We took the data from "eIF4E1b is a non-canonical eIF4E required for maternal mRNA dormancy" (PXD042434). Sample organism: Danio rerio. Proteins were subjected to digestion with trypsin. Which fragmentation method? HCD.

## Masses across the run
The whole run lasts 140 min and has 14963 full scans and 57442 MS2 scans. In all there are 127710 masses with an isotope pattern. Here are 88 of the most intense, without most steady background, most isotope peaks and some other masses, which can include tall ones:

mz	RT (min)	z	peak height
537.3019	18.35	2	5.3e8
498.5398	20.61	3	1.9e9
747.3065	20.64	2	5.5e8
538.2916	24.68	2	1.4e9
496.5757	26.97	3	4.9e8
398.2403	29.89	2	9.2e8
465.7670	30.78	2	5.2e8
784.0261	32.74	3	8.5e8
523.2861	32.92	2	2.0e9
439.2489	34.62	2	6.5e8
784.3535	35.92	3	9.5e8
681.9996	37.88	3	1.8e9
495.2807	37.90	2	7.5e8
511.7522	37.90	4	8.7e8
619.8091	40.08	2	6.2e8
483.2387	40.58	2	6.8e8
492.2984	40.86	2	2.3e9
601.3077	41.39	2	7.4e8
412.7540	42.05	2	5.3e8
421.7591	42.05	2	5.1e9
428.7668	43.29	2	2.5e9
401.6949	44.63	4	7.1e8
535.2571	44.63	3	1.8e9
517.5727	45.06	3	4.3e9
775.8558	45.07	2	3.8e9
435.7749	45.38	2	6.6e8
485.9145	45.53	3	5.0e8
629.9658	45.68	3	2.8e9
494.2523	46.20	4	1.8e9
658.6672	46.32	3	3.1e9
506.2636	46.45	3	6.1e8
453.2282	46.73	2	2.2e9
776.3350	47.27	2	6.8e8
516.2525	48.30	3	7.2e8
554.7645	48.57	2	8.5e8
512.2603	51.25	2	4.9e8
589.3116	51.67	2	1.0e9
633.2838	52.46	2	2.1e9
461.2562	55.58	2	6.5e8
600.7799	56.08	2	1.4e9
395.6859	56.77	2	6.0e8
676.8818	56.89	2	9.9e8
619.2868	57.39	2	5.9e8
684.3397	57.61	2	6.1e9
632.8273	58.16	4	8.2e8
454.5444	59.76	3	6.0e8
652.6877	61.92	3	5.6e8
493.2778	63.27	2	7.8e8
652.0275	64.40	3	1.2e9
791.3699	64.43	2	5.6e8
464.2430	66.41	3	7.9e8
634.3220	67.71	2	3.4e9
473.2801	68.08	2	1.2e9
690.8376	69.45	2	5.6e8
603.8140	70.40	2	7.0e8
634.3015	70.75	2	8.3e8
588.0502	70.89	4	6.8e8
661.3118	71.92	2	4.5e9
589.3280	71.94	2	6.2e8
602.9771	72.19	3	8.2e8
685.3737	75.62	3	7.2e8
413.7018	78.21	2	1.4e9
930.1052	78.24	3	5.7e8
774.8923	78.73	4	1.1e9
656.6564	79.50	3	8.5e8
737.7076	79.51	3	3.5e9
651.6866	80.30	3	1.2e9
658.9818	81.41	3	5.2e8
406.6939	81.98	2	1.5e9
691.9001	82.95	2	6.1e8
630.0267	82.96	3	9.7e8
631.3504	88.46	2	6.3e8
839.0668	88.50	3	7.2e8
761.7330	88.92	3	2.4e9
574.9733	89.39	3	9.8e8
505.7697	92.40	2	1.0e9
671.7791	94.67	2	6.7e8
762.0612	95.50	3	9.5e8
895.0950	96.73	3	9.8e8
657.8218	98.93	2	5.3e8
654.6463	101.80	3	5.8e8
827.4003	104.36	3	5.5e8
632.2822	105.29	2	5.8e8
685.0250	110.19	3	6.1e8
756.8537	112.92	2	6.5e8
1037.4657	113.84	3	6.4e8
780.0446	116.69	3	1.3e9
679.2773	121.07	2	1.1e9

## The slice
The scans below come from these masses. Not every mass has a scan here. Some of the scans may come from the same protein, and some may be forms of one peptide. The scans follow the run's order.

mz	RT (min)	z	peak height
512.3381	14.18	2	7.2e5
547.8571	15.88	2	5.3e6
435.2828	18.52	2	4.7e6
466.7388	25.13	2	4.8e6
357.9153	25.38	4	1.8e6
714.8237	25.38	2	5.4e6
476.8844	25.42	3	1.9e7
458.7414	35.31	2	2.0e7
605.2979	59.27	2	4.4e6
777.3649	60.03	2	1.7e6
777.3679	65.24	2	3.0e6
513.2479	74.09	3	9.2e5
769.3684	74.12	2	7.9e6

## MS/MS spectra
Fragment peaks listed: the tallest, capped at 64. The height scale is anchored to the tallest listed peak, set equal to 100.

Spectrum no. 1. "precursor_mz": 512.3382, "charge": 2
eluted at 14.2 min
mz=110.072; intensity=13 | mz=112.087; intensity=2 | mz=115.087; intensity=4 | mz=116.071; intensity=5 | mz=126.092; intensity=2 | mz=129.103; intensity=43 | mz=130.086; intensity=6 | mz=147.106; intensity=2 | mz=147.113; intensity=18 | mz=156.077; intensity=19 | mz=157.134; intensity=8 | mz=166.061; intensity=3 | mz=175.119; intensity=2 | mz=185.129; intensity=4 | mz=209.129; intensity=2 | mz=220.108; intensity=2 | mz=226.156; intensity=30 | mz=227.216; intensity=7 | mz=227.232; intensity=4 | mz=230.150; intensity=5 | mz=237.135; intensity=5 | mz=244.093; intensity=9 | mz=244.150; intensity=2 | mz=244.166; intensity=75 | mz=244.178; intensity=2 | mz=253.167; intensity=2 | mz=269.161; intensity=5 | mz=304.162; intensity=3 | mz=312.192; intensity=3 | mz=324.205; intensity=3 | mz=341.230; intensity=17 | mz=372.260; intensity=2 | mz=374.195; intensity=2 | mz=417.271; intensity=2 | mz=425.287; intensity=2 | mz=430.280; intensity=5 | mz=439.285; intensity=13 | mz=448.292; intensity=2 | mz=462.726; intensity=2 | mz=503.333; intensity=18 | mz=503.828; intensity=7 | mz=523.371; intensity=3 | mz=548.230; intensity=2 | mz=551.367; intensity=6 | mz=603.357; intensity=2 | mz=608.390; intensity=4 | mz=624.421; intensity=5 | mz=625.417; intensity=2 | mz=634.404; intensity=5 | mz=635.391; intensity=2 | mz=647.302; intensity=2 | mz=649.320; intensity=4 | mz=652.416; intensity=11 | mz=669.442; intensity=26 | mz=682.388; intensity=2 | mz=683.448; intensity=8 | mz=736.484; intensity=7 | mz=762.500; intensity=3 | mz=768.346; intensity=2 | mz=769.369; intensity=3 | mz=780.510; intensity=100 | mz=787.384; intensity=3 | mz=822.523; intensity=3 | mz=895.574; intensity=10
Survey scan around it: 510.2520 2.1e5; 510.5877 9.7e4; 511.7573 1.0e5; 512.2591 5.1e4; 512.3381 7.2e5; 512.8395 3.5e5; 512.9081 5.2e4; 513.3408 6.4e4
Fragment ions:
147.113,y(1)
244.166,y(2)
372.260,y(3)
683.448,y(6)
185.129,b(2)
341.230,b(3)
551.367,b(5)
652.416,b(6)
780.510,b(7)
439.285,b(8) 2+
129.103,y(1)-H2O
130.086,y(1)-NH3
226.156,y(2)-H2O
822.523,y(7)-NH3
324.205,b(3)-NH3
634.404,b(6)-H2O
635.391,b(6)-NH3
762.500,b(7)-H2O
430.280,b(8)-H2O 2+
157.134,a(2)
523.371,a(5)
624.421,a(6)
503.333,prec-H2O 2+
503.828,prec-NH3 2+
230.150,internal TK
312.192,internal PLT
112.087,R-NH3 immonium
Peptide candidates:
#1 ALRPLTKPK (almost certain)

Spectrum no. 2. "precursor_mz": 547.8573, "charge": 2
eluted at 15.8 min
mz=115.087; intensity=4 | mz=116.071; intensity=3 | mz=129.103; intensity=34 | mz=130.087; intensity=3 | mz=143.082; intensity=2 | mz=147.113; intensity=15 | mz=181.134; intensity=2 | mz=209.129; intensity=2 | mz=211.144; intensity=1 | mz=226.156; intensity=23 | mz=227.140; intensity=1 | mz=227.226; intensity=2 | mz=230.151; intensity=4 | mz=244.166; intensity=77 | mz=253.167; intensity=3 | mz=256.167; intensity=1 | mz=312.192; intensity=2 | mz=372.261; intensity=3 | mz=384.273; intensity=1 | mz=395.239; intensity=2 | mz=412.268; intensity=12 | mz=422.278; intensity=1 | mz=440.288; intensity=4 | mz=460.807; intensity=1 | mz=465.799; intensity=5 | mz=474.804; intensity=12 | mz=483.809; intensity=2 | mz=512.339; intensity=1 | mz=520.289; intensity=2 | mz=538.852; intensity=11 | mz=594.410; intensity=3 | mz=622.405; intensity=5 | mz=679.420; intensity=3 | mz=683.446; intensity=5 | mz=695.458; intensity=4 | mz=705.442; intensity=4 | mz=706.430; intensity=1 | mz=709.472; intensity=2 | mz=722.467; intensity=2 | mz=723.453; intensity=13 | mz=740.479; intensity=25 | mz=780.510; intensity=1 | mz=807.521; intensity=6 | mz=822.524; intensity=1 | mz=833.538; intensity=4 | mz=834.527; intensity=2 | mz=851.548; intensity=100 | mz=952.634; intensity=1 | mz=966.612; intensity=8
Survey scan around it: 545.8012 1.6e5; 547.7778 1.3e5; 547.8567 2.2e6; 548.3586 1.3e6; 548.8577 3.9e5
Compared with scan 1, this peptide measures about 71.04 Da heavier. The peaks in common include scan 1's y(1), y(2), y(3) and y(6). Moved by the same mass: scan 1's b(2) to 256.167 (b(3) here), b(3) to 412.268 (b(4) here), b(5) to 622.405 (b(6) here), b(6) to 723.453 (b(7) here), b(7) to 851.548 (b(8) here).
Fragment ions:
147.113,y(1)
244.166,y(2)
372.261,y(3)
683.446,y(6)
952.634,y(8)
512.339,y(9) 2+
143.082,b(2)
256.167,b(3)
412.268,b(4)
622.405,b(6)
723.453,b(7)
851.548,b(8)
474.804,b(9) 2+
129.103,y(1)-H2O
130.087,y(1)-NH3
226.156,y(2)-H2O
227.140,y(2)-NH3
822.524,y(7)-NH3
395.239,b(4)-NH3
705.442,b(7)-H2O
706.430,b(7)-NH3
833.538,b(8)-H2O
834.527,b(8)-NH3
465.799,b(9)-H2O 2+
115.087,a(2)
384.273,a(4)
594.410,a(6)
695.458,a(7)
538.852,prec-H2O 2+
211.144,internal PL
230.151,internal TK
312.192,internal PLT
440.288,internal PLTK
Peptide candidates:
#1 AALRPLTKPK (almost certain)

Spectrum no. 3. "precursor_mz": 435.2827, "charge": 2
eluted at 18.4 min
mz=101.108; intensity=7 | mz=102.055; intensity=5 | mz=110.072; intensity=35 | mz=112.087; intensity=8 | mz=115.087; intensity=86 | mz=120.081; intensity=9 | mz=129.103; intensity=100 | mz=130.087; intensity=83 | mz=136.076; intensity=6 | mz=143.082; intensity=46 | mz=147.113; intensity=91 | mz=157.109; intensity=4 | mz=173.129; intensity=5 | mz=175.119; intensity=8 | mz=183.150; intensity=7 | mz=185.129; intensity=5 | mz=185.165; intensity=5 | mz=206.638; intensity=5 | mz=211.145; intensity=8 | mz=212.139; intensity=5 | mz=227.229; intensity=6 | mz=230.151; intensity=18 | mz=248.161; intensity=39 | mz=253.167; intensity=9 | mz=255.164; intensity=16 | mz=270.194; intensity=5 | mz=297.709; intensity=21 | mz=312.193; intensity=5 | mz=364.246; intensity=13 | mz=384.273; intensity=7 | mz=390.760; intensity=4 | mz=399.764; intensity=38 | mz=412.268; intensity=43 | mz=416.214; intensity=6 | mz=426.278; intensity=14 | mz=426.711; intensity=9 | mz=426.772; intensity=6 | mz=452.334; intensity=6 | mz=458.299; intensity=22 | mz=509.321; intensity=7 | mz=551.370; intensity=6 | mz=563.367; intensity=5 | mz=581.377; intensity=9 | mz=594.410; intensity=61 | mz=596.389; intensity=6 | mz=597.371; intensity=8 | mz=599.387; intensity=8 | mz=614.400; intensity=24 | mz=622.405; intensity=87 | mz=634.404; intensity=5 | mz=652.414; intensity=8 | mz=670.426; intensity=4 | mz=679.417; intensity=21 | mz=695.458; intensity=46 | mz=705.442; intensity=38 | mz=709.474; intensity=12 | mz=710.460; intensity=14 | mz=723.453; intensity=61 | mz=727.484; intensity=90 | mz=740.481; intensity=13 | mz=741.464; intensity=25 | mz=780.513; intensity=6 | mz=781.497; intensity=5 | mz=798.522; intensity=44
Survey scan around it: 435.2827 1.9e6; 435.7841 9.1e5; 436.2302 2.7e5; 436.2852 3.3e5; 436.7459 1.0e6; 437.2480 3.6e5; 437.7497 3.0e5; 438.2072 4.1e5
Against scan 2, the neutral mass is about 225.15 Da lighter. Shared peaks include that scan's b(2), b(4), b(6), b(7) and y(1). Moved by the same mass, divided by the ion's charge: that scan's y(6) to 458.299 (y(4) here), y(8) to 727.484 (y(6) here), y(9) 2+ to 399.764 (y(7) 2+ here).
Fragment ions:
147.113,y(1)
248.161,y(2)
458.299,y(4)
614.400,y(5)
727.484,y(6)
364.246,y(6) 2+
798.522,y(7)
399.764,y(7) 2+
143.082,b(2)
412.268,b(4)
206.638,b(4) 2+
509.321,b(5)
255.164,b(5) 2+
622.405,b(6)
723.453,b(7)
129.103,y(1)-H2O
130.087,y(1)-NH3
230.151,y(2)-H2O
596.389,y(5)-H2O
597.371,y(5)-NH3
709.474,y(6)-H2O
710.460,y(6)-NH3
780.513,y(7)-H2O
781.497,y(7)-NH3
390.760,y(7)-H2O 2+
705.442,b(7)-H2O
115.087,a(2)
384.273,a(4)
594.410,a(6)
695.458,a(7)
426.278,prec-H2O 2+
426.772,prec-NH3 2+
183.150,internal PL-CO
185.129,internal AL
211.145,internal PL
270.194,internal LR
312.193,internal PLT
101.108,K immonium
112.087,R-NH3 immonium
Peptide candidates:
#1 AALRPLTK (almost certain)

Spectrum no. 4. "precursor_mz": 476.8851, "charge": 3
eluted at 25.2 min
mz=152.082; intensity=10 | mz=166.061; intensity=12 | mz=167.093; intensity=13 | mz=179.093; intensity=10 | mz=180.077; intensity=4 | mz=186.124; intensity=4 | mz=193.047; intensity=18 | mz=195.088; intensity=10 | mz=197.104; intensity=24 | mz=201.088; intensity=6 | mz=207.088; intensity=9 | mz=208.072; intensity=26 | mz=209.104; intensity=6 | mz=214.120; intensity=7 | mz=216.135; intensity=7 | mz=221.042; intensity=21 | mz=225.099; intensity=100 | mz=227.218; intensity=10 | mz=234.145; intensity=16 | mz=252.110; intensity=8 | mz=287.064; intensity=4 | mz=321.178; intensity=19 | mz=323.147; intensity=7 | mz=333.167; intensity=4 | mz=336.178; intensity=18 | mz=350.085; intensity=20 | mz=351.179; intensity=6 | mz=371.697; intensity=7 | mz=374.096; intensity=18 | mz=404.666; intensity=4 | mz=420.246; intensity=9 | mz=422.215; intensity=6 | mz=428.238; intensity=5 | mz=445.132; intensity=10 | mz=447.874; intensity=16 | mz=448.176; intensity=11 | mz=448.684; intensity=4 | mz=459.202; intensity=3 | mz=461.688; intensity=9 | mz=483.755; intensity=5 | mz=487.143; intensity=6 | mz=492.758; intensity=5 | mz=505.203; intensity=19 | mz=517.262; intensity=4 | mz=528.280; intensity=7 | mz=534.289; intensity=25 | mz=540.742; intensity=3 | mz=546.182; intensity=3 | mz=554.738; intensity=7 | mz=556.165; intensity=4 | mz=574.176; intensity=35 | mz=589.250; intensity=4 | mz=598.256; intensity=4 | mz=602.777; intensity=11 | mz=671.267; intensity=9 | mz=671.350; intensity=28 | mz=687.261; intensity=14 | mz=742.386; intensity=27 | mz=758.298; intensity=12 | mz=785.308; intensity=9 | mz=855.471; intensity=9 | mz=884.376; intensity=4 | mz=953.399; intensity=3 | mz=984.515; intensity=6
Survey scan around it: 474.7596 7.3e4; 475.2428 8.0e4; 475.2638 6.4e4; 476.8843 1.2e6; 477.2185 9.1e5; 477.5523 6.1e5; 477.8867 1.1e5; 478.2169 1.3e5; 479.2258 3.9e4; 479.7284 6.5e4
Fragment ions:
234.145,y(2)
321.178,y(3)
420.246,y(4)
534.289,y(5)
671.350,y(6)
336.178,y(6) 2+
742.386,y(7)
371.697,y(7) 2+
855.471,y(8)
428.238,y(8) 2+
984.515,y(9)
492.758,y(9) 2+
528.280,y(10) 2+
602.777,y(11) 2+
447.874,y(12) 3+
225.099,b(2)
374.096,b(3)
445.132,b(4)
574.176,b(5)
687.261,b(6)
758.298,b(7)
505.203,b(9) 2+
554.738,b(10) 2+
598.256,b(11) 2+
216.135,y(2)-H2O
517.262,y(5)-NH3
483.755,y(9)-H2O 2+
207.088,b(2)-H2O
556.165,b(5)-H2O
589.250,b(11)-H2O 2+
197.104,a(2)
546.182,a(5)
186.124,internal NV-CO
193.047,internal C[+45.9877]A-CO
201.088,internal AE
209.104,internal AH
214.120,internal NV
221.042,internal C[+45.9877]A
252.110,internal HN
287.064,internal HC[+45.9877]
323.147,internal AHN
350.085,internal C[+45.9877]AE
351.179,internal HNV
422.215,internal AHNV
487.143,internal HC[+45.9877]AE
Peptide candidates:
#1 SHC[+45.9877]AEIAHNVSSK (highly likely)

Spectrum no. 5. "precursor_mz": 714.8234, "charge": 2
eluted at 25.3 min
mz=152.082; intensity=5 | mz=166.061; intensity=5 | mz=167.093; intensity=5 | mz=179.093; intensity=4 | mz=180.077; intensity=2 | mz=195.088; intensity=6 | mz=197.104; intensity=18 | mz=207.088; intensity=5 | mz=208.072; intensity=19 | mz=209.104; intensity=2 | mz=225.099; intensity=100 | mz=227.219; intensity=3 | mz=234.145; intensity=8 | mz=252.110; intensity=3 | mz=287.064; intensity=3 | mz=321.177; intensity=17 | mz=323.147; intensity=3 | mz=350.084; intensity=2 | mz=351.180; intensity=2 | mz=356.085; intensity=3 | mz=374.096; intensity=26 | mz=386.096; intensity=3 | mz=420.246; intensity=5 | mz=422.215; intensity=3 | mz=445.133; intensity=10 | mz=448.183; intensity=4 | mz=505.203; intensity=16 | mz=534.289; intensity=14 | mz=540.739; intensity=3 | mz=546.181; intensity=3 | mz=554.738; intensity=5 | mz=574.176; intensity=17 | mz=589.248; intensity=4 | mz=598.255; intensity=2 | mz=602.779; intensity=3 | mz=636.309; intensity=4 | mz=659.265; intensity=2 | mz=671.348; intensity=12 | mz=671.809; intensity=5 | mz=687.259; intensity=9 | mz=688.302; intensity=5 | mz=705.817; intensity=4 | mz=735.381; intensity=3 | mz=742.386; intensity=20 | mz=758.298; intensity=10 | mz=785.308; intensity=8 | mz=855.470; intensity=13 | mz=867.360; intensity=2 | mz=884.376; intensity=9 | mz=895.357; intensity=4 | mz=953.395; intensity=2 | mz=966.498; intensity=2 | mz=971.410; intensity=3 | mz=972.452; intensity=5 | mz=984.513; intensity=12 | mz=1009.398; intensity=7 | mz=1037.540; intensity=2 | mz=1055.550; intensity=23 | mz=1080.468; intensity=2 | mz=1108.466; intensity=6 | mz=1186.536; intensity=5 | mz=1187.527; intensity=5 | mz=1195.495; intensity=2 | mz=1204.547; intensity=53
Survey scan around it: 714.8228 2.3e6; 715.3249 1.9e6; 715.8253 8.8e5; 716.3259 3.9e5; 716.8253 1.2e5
The same neutral mass as scan 4, in a different charge state and at about the same time. The peaks in common include scan 4's y(3), y(4), y(5), y(6), y(7), y(8), y(9) and y(11) 2+.
Fragment ions:
234.145,y(2)
321.177,y(3)
420.246,y(4)
534.289,y(5)
671.348,y(6)
742.386,y(7)
855.470,y(8)
984.513,y(9)
1055.550,y(10)
1204.547,y(11)
602.779,y(11) 2+
225.099,b(2)
374.096,b(3)
445.133,b(4)
574.176,b(5)
687.259,b(6)
758.298,b(7)
895.357,b(8)
448.183,b(8) 2+
1009.398,b(9)
505.203,b(9) 2+
1108.466,b(10)
554.738,b(10) 2+
1195.495,b(11)
598.255,b(11) 2+
966.498,y(9)-H2O
1037.540,y(10)-H2O
1186.536,y(11)-H2O
1187.527,y(11)-NH3
207.088,b(2)-H2O
356.085,b(3)-H2O
589.248,b(11)-H2O 2+
197.104,a(2)
546.181,a(5)
659.265,a(6)
867.360,a(8)
1080.468,a(10)
705.817,prec-H2O 2+
209.104,internal AH
252.110,internal HN
287.064,internal HC[+45.9877]
323.147,internal AHN
350.084,internal C[+45.9877]AE
351.180,internal HNV
422.215,internal AHNV
Peptide candidates:
#1 SHC[+45.9877]AEIAHNVSSK (highly likely)

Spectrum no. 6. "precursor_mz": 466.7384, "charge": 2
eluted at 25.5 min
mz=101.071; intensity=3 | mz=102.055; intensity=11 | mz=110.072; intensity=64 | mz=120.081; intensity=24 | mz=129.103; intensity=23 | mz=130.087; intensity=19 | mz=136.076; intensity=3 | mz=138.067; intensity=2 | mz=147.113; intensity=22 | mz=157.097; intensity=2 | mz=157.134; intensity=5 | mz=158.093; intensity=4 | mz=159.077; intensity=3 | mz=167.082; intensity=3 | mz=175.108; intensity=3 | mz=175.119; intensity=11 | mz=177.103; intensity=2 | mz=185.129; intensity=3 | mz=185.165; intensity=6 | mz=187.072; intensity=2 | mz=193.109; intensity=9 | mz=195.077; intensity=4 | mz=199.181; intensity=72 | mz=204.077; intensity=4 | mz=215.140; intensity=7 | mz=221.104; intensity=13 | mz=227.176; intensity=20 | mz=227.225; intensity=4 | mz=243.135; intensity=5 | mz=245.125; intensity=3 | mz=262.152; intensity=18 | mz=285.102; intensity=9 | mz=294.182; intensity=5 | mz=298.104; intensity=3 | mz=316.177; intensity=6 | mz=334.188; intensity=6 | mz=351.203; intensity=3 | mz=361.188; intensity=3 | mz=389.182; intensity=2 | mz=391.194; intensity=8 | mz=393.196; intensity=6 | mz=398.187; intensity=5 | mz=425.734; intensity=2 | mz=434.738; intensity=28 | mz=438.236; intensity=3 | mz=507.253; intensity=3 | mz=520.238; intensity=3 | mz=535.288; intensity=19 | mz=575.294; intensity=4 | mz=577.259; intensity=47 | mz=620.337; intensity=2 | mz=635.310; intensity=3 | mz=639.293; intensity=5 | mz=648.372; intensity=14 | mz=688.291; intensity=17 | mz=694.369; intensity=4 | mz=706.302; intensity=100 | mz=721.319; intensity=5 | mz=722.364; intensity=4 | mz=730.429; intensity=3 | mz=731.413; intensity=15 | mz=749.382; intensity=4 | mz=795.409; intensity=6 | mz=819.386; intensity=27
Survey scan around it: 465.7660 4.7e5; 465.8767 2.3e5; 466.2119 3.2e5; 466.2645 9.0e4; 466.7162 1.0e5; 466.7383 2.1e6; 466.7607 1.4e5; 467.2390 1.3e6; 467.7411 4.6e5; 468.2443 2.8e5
Fragment ions:
147.113,y(1)
294.182,y(2)
351.203,y(3)
438.236,y(4)
535.288,y(5)
648.372,y(6)
795.409,y(7)
285.102,b(2)
398.187,b(3)
639.293,b(6)
129.103,y(1)-H2O
130.087,y(1)-NH3
316.177,y(6)-NH3 2+
731.413,y(7)-CH4SO
221.104,b(2)-CH4SO
334.188,b(3)-CH4SO
575.294,b(6)-CH4SO
722.364,b(7)-CH4SO
434.738,prec-CH4SO 2+
389.182,internal PSGF
110.072,H immonium
120.081,F immonium
Peptide candidates:
#1 HM[Oxidation]LPSGFK (almost certain)
Likely interfering peptide: LLEGEESR (2+, m/z 466.74): y(1) 175.119, b(2) 227.176, y(2) 262.152, y(3) 391.194, y(4) 520.238, y(5) 577.259, y(6) 706.302, y(7) 819.386

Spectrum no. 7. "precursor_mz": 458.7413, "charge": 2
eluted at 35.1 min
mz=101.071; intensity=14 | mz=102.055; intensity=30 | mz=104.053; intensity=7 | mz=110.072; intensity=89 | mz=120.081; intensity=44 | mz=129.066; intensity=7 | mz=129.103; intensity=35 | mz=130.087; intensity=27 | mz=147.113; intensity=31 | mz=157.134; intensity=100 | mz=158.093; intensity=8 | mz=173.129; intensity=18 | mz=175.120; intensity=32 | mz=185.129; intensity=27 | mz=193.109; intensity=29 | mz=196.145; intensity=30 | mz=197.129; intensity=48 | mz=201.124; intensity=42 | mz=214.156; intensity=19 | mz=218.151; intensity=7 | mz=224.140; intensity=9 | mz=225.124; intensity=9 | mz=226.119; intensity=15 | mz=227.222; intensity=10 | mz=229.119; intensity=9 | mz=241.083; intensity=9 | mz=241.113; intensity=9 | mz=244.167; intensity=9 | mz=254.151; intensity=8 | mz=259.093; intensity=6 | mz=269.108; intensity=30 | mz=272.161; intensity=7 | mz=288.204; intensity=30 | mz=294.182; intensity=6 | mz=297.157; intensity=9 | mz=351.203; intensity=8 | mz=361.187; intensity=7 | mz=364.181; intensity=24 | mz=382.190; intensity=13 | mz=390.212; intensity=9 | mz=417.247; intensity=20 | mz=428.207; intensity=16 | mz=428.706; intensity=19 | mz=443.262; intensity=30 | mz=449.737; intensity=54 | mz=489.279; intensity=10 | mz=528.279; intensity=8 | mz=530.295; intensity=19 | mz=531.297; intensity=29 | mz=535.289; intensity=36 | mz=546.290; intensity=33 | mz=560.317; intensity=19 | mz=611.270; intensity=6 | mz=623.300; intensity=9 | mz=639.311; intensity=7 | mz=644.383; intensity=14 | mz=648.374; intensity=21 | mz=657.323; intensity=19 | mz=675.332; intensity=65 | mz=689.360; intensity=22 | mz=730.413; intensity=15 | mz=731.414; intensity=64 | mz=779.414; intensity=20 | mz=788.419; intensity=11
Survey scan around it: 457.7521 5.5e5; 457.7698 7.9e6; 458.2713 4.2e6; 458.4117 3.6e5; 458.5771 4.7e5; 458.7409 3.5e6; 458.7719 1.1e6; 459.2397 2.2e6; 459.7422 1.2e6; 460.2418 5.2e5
Against scan 6, the neutral mass is about 15.99 Da lighter. The peaks in common include scan 6's y(1), y(2), y(3), y(5) and y(6). Moved by the same mass: scan 6's b(2) to 269.108, b(3) to 382.190, b(6) to 623.300, y(7) to 779.414.
Fragment ions:
147.113,y(1)
294.182,y(2)
351.203,y(3)
535.289,y(5)
648.374,y(6)
779.414,y(7)
390.212,y(7) 2+
269.108,b(2)
382.190,b(3)
623.300,b(6)
129.103,y(1)-H2O
130.087,y(1)-NH3
364.181,b(3)-H2O
241.113,a(2)
449.737,prec-H2O 2+
104.053,M immonium
110.072,H immonium
120.081,F immonium
Peptide candidates:
#1 HMLPSGFK (highly likely)
Likely interfering peptide: QLEEELR (2+, m/z 458.74): y(1) 175.120, y(2) 288.204, y(3) 417.247, y(4) 546.290, y(5) 675.332, y(6) 788.419

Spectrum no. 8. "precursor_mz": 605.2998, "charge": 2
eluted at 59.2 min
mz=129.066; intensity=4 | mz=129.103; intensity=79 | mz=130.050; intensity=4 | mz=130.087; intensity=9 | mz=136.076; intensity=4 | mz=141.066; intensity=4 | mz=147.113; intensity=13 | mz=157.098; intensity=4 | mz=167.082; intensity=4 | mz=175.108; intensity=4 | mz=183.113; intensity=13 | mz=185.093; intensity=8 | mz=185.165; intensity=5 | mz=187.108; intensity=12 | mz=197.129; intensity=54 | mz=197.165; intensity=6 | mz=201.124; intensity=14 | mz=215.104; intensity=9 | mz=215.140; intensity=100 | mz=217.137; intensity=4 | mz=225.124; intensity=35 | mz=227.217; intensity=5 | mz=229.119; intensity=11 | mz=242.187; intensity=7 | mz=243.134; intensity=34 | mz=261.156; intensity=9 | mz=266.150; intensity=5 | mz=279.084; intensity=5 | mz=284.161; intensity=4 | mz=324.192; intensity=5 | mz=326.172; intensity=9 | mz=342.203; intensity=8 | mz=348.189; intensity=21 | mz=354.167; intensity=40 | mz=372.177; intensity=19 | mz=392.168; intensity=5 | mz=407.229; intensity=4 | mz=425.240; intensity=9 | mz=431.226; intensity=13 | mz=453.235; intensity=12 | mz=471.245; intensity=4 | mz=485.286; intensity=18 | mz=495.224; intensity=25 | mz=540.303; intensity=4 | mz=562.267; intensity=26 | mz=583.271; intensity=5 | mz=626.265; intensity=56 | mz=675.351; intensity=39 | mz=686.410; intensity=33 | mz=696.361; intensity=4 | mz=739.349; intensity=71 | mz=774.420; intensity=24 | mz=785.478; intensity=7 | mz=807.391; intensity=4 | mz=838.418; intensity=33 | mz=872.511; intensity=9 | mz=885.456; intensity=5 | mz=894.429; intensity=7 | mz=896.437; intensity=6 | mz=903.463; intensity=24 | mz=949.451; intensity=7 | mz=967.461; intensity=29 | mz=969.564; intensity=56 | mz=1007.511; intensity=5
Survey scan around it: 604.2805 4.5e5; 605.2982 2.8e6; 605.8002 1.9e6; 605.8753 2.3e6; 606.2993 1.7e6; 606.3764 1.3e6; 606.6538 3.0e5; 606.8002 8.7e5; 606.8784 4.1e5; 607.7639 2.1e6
Fragment ions:
147.113,y(1)
261.156,y(2)
348.189,y(3)
495.224,y(4)
626.265,y(5)
739.349,y(6)
838.418,y(7)
967.461,y(8)
243.134,b(2)
372.177,b(3)
471.245,b(4)
129.103,y(1)-H2O
130.087,y(1)-NH3
431.226,y(4)-CH4SO
562.267,y(5)-CH4SO
675.351,y(6)-CH4SO
774.420,y(7)-CH4SO
903.463,y(8)-CH4SO
225.124,b(2)-H2O
354.167,b(3)-H2O
453.235,b(4)-H2O
215.140,a(2)
201.124,internal EV-CO
229.119,internal EV
279.084,internal MM[Oxidation]
324.192,internal LEV-H2O
342.203,internal LEV
392.168,internal LMM[Oxidation]
Peptide candidates:
#1 ELEVLMM[Oxidation]SNK (almost certain)
Likely interfering peptide: KIPSVPESLLK (2+, m/z 605.88): b(2) 242.187, y(6) 686.410, y(7) 785.478, y(8) 872.511, y(9) 969.564

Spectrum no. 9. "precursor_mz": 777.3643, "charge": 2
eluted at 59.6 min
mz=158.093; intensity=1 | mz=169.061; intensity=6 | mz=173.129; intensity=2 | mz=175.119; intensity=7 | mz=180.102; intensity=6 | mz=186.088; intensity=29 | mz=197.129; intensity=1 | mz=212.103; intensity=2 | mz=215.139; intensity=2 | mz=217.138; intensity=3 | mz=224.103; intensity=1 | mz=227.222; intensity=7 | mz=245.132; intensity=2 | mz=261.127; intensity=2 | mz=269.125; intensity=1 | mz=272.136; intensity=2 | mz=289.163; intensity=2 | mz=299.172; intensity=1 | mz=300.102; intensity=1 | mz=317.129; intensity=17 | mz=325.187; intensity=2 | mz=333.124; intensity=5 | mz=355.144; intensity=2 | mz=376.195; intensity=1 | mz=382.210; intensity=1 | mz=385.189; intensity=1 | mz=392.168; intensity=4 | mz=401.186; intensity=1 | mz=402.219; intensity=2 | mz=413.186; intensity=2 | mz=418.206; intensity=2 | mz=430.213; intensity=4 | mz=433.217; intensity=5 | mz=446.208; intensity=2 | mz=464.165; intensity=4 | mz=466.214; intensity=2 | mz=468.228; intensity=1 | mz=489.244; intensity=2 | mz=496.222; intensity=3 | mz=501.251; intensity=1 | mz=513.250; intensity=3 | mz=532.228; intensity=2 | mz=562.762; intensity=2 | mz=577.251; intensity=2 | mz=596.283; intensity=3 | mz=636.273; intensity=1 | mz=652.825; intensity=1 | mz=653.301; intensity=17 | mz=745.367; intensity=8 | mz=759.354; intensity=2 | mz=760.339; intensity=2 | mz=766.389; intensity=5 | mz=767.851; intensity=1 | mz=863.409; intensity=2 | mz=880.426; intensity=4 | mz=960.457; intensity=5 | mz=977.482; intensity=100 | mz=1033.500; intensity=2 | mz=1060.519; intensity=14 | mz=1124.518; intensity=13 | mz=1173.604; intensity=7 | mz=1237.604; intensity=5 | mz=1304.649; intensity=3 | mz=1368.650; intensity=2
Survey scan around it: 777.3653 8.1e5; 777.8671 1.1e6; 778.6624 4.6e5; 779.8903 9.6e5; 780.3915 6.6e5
Fragment ions:
175.119,y(1)
289.163,y(2)
376.195,y(3)
433.217,y(4)
596.283,y(5)
653.301,y(6)
766.389,y(7)
880.426,y(8)
977.482,y(9)
489.244,y(9) 2+
1124.518,y(10)
562.762,y(10) 2+
1237.604,y(11)
1368.650,y(12)
186.088,b(2)
317.129,b(3)
430.213,b(4)
577.251,b(5)
272.136,y(2)-NH3
636.273,y(6)-NH3
863.409,y(8)-NH3
960.457,y(9)-NH3
1060.519,y(10)-CH4SO
1173.604,y(11)-CH4SO
1304.649,y(12)-CH4SO
169.061,b(2)-NH3
300.102,b(3)-NH3
413.186,b(4)-NH3
513.250,b(5)-CH4SO
158.093,a(2)
402.219,a(4)
745.367,prec-CH4SO 2+
212.103,internal PN
217.138,internal ML-CO
245.132,internal ML
261.127,internal LM[Oxidation]
325.187,internal PNI
382.210,internal PNIG
392.168,internal MLM[Oxidation]
Peptide candidates:
#1 GQMLM[Oxidation]PNIGYGSNR (almost certain)

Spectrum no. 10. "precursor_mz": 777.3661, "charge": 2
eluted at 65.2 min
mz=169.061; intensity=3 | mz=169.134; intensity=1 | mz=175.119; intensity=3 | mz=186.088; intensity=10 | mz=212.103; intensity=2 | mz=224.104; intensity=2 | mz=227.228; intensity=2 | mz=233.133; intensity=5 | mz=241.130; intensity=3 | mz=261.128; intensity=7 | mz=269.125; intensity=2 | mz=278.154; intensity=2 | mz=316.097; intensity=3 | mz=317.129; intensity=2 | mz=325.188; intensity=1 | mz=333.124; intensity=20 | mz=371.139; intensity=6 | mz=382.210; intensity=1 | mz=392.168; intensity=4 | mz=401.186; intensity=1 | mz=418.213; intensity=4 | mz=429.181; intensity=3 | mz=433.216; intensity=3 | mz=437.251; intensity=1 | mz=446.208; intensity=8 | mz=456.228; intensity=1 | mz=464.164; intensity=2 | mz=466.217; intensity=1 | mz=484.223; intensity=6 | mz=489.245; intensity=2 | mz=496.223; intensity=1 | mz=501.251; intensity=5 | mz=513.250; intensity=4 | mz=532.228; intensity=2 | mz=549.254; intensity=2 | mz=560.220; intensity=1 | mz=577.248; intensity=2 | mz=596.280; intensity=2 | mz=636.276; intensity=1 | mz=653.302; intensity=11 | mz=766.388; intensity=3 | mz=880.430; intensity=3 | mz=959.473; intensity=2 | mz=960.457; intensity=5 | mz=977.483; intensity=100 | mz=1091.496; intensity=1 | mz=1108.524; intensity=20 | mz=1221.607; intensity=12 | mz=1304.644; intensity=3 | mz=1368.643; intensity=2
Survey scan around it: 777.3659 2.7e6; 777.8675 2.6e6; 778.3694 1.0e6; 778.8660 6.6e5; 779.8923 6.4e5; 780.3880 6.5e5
The same precursor as scan 9, but 6 min later. A modification may sit on another residue here, which would move the fragments between the two sites. Shared peaks include that scan's y(4), y(5), y(6), y(7), y(8), y(9), y(9) 2+ and y(12).
Fragment ions:
175.119,y(1)
433.216,y(4)
596.280,y(5)
653.302,y(6)
766.388,y(7)
880.430,y(8)
977.483,y(9)
489.245,y(9) 2+
1108.524,y(10)
1221.607,y(11)
1368.643,y(12)
186.088,b(2)
333.124,b(3)
446.208,b(4)
577.248,b(5)
636.276,y(6)-NH3
959.473,y(9)-H2O
960.457,y(9)-NH3
1091.496,y(10)-NH3
1304.644,y(12)-CH4SO
169.061,b(2)-NH3
269.125,b(3)-CH4SO
316.097,b(3)-NH3
382.210,b(4)-CH4SO
429.181,b(4)-NH3
513.250,b(5)-CH4SO
560.220,b(5)-NH3
418.213,a(4)
549.254,a(5)
212.103,internal PN
233.133,internal M[Oxidation]L-CO
261.128,internal M[Oxidation]L
325.188,internal PNI
392.168,internal M[Oxidation]LM
456.228,internal LMPN
Peptide candidates:
#1 GQM[Oxidation]LMPNIGYGSNR (almost certain)

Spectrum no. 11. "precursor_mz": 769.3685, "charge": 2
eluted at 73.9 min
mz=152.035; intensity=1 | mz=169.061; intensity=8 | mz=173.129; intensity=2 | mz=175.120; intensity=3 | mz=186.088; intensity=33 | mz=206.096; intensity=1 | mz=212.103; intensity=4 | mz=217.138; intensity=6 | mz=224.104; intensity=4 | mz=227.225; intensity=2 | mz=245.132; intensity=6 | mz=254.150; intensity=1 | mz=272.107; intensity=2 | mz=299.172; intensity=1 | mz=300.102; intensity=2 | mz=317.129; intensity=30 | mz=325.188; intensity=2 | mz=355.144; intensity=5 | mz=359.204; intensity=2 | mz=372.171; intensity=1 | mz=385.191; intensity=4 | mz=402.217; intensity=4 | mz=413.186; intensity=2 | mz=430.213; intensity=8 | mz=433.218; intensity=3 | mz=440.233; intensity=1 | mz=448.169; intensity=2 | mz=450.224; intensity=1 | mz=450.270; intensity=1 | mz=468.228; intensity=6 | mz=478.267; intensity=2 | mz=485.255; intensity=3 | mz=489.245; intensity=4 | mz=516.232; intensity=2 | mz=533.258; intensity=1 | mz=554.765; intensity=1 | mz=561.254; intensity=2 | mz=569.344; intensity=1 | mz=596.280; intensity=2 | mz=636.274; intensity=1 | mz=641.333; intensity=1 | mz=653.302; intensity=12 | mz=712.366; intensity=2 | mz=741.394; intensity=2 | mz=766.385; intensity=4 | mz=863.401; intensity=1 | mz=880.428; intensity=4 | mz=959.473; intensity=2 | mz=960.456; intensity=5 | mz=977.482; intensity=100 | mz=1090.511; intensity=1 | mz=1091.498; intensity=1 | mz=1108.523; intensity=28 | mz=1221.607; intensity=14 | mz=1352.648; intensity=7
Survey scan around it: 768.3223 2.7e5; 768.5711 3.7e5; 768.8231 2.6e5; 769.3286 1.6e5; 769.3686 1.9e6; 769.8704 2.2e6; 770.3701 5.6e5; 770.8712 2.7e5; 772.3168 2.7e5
Against scan 9, this peptide measures about 15.99 Da lighter. Recurring here: that scan's y(1), y(4), y(5), y(6), y(7), y(8), y(9) and y(9) 2+. Moved by the same mass, divided by the ion's charge: scan 9's b(5) to 561.254, y(10) to 1108.523, y(10) 2+ to 554.765, y(11) to 1221.607, y(12) to 1352.648.
Fragment ions:
175.120,y(1)
433.218,y(4)
596.280,y(5)
653.302,y(6)
766.385,y(7)
880.428,y(8)
977.482,y(9)
489.245,y(9) 2+
1108.523,y(10)
554.765,y(10) 2+
1221.607,y(11)
1352.648,y(12)
186.088,b(2)
317.129,b(3)
430.213,b(4)
561.254,b(5)
636.274,y(6)-NH3
863.401,y(8)-NH3
959.473,y(9)-H2O
960.456,y(9)-NH3
1090.511,y(10)-H2O
1091.498,y(10)-NH3
169.061,b(2)-NH3
300.102,b(3)-NH3
413.186,b(4)-NH3
402.217,a(4)
533.258,a(5)
212.103,internal PN
217.138,internal ML-CO
245.132,internal ML
325.188,internal PNI
Peptide candidates:
#1 GQMLMPNIGYGSNR (almost certain)

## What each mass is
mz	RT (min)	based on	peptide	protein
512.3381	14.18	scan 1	ALRPLTKPK	rpl32
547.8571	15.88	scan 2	AALRPLTKPK	rpl32
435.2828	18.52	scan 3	AALRPLTK	rpl32
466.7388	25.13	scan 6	HM[Oxidation]LPSGFK	rpl32
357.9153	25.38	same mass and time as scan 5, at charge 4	SHC[+45.9877]AEIAHNVSSK	rpl32
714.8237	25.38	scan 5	SHC[+45.9877]AEIAHNVSSK	rpl32
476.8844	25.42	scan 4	SHC[+45.9877]AEIAHNVSSK	rpl32
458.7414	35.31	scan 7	HMLPSGFK	rpl32
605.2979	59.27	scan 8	ELEVLMM[Oxidation]SNK	rpl32
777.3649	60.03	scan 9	GQMLM[Oxidation]PNIGYGSNR	rpl32
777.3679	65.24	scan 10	GQM[Oxidation]LMPNIGYGSNR	rpl32
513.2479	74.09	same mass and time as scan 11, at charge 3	GQMLMPNIGYGSNR	rpl32
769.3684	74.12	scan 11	GQMLMPNIGYGSNR	rpl32

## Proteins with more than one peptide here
- Scans 1, 2, 3, 4, 5, 6, 7, 8, 9, 10 and 11: 7 peptides of 60S ribosomal protein L32 (rpl32, Q24JV1). These scans cover residues 2-11, 51-64, 68-75 and 84-106 of its 135 residues.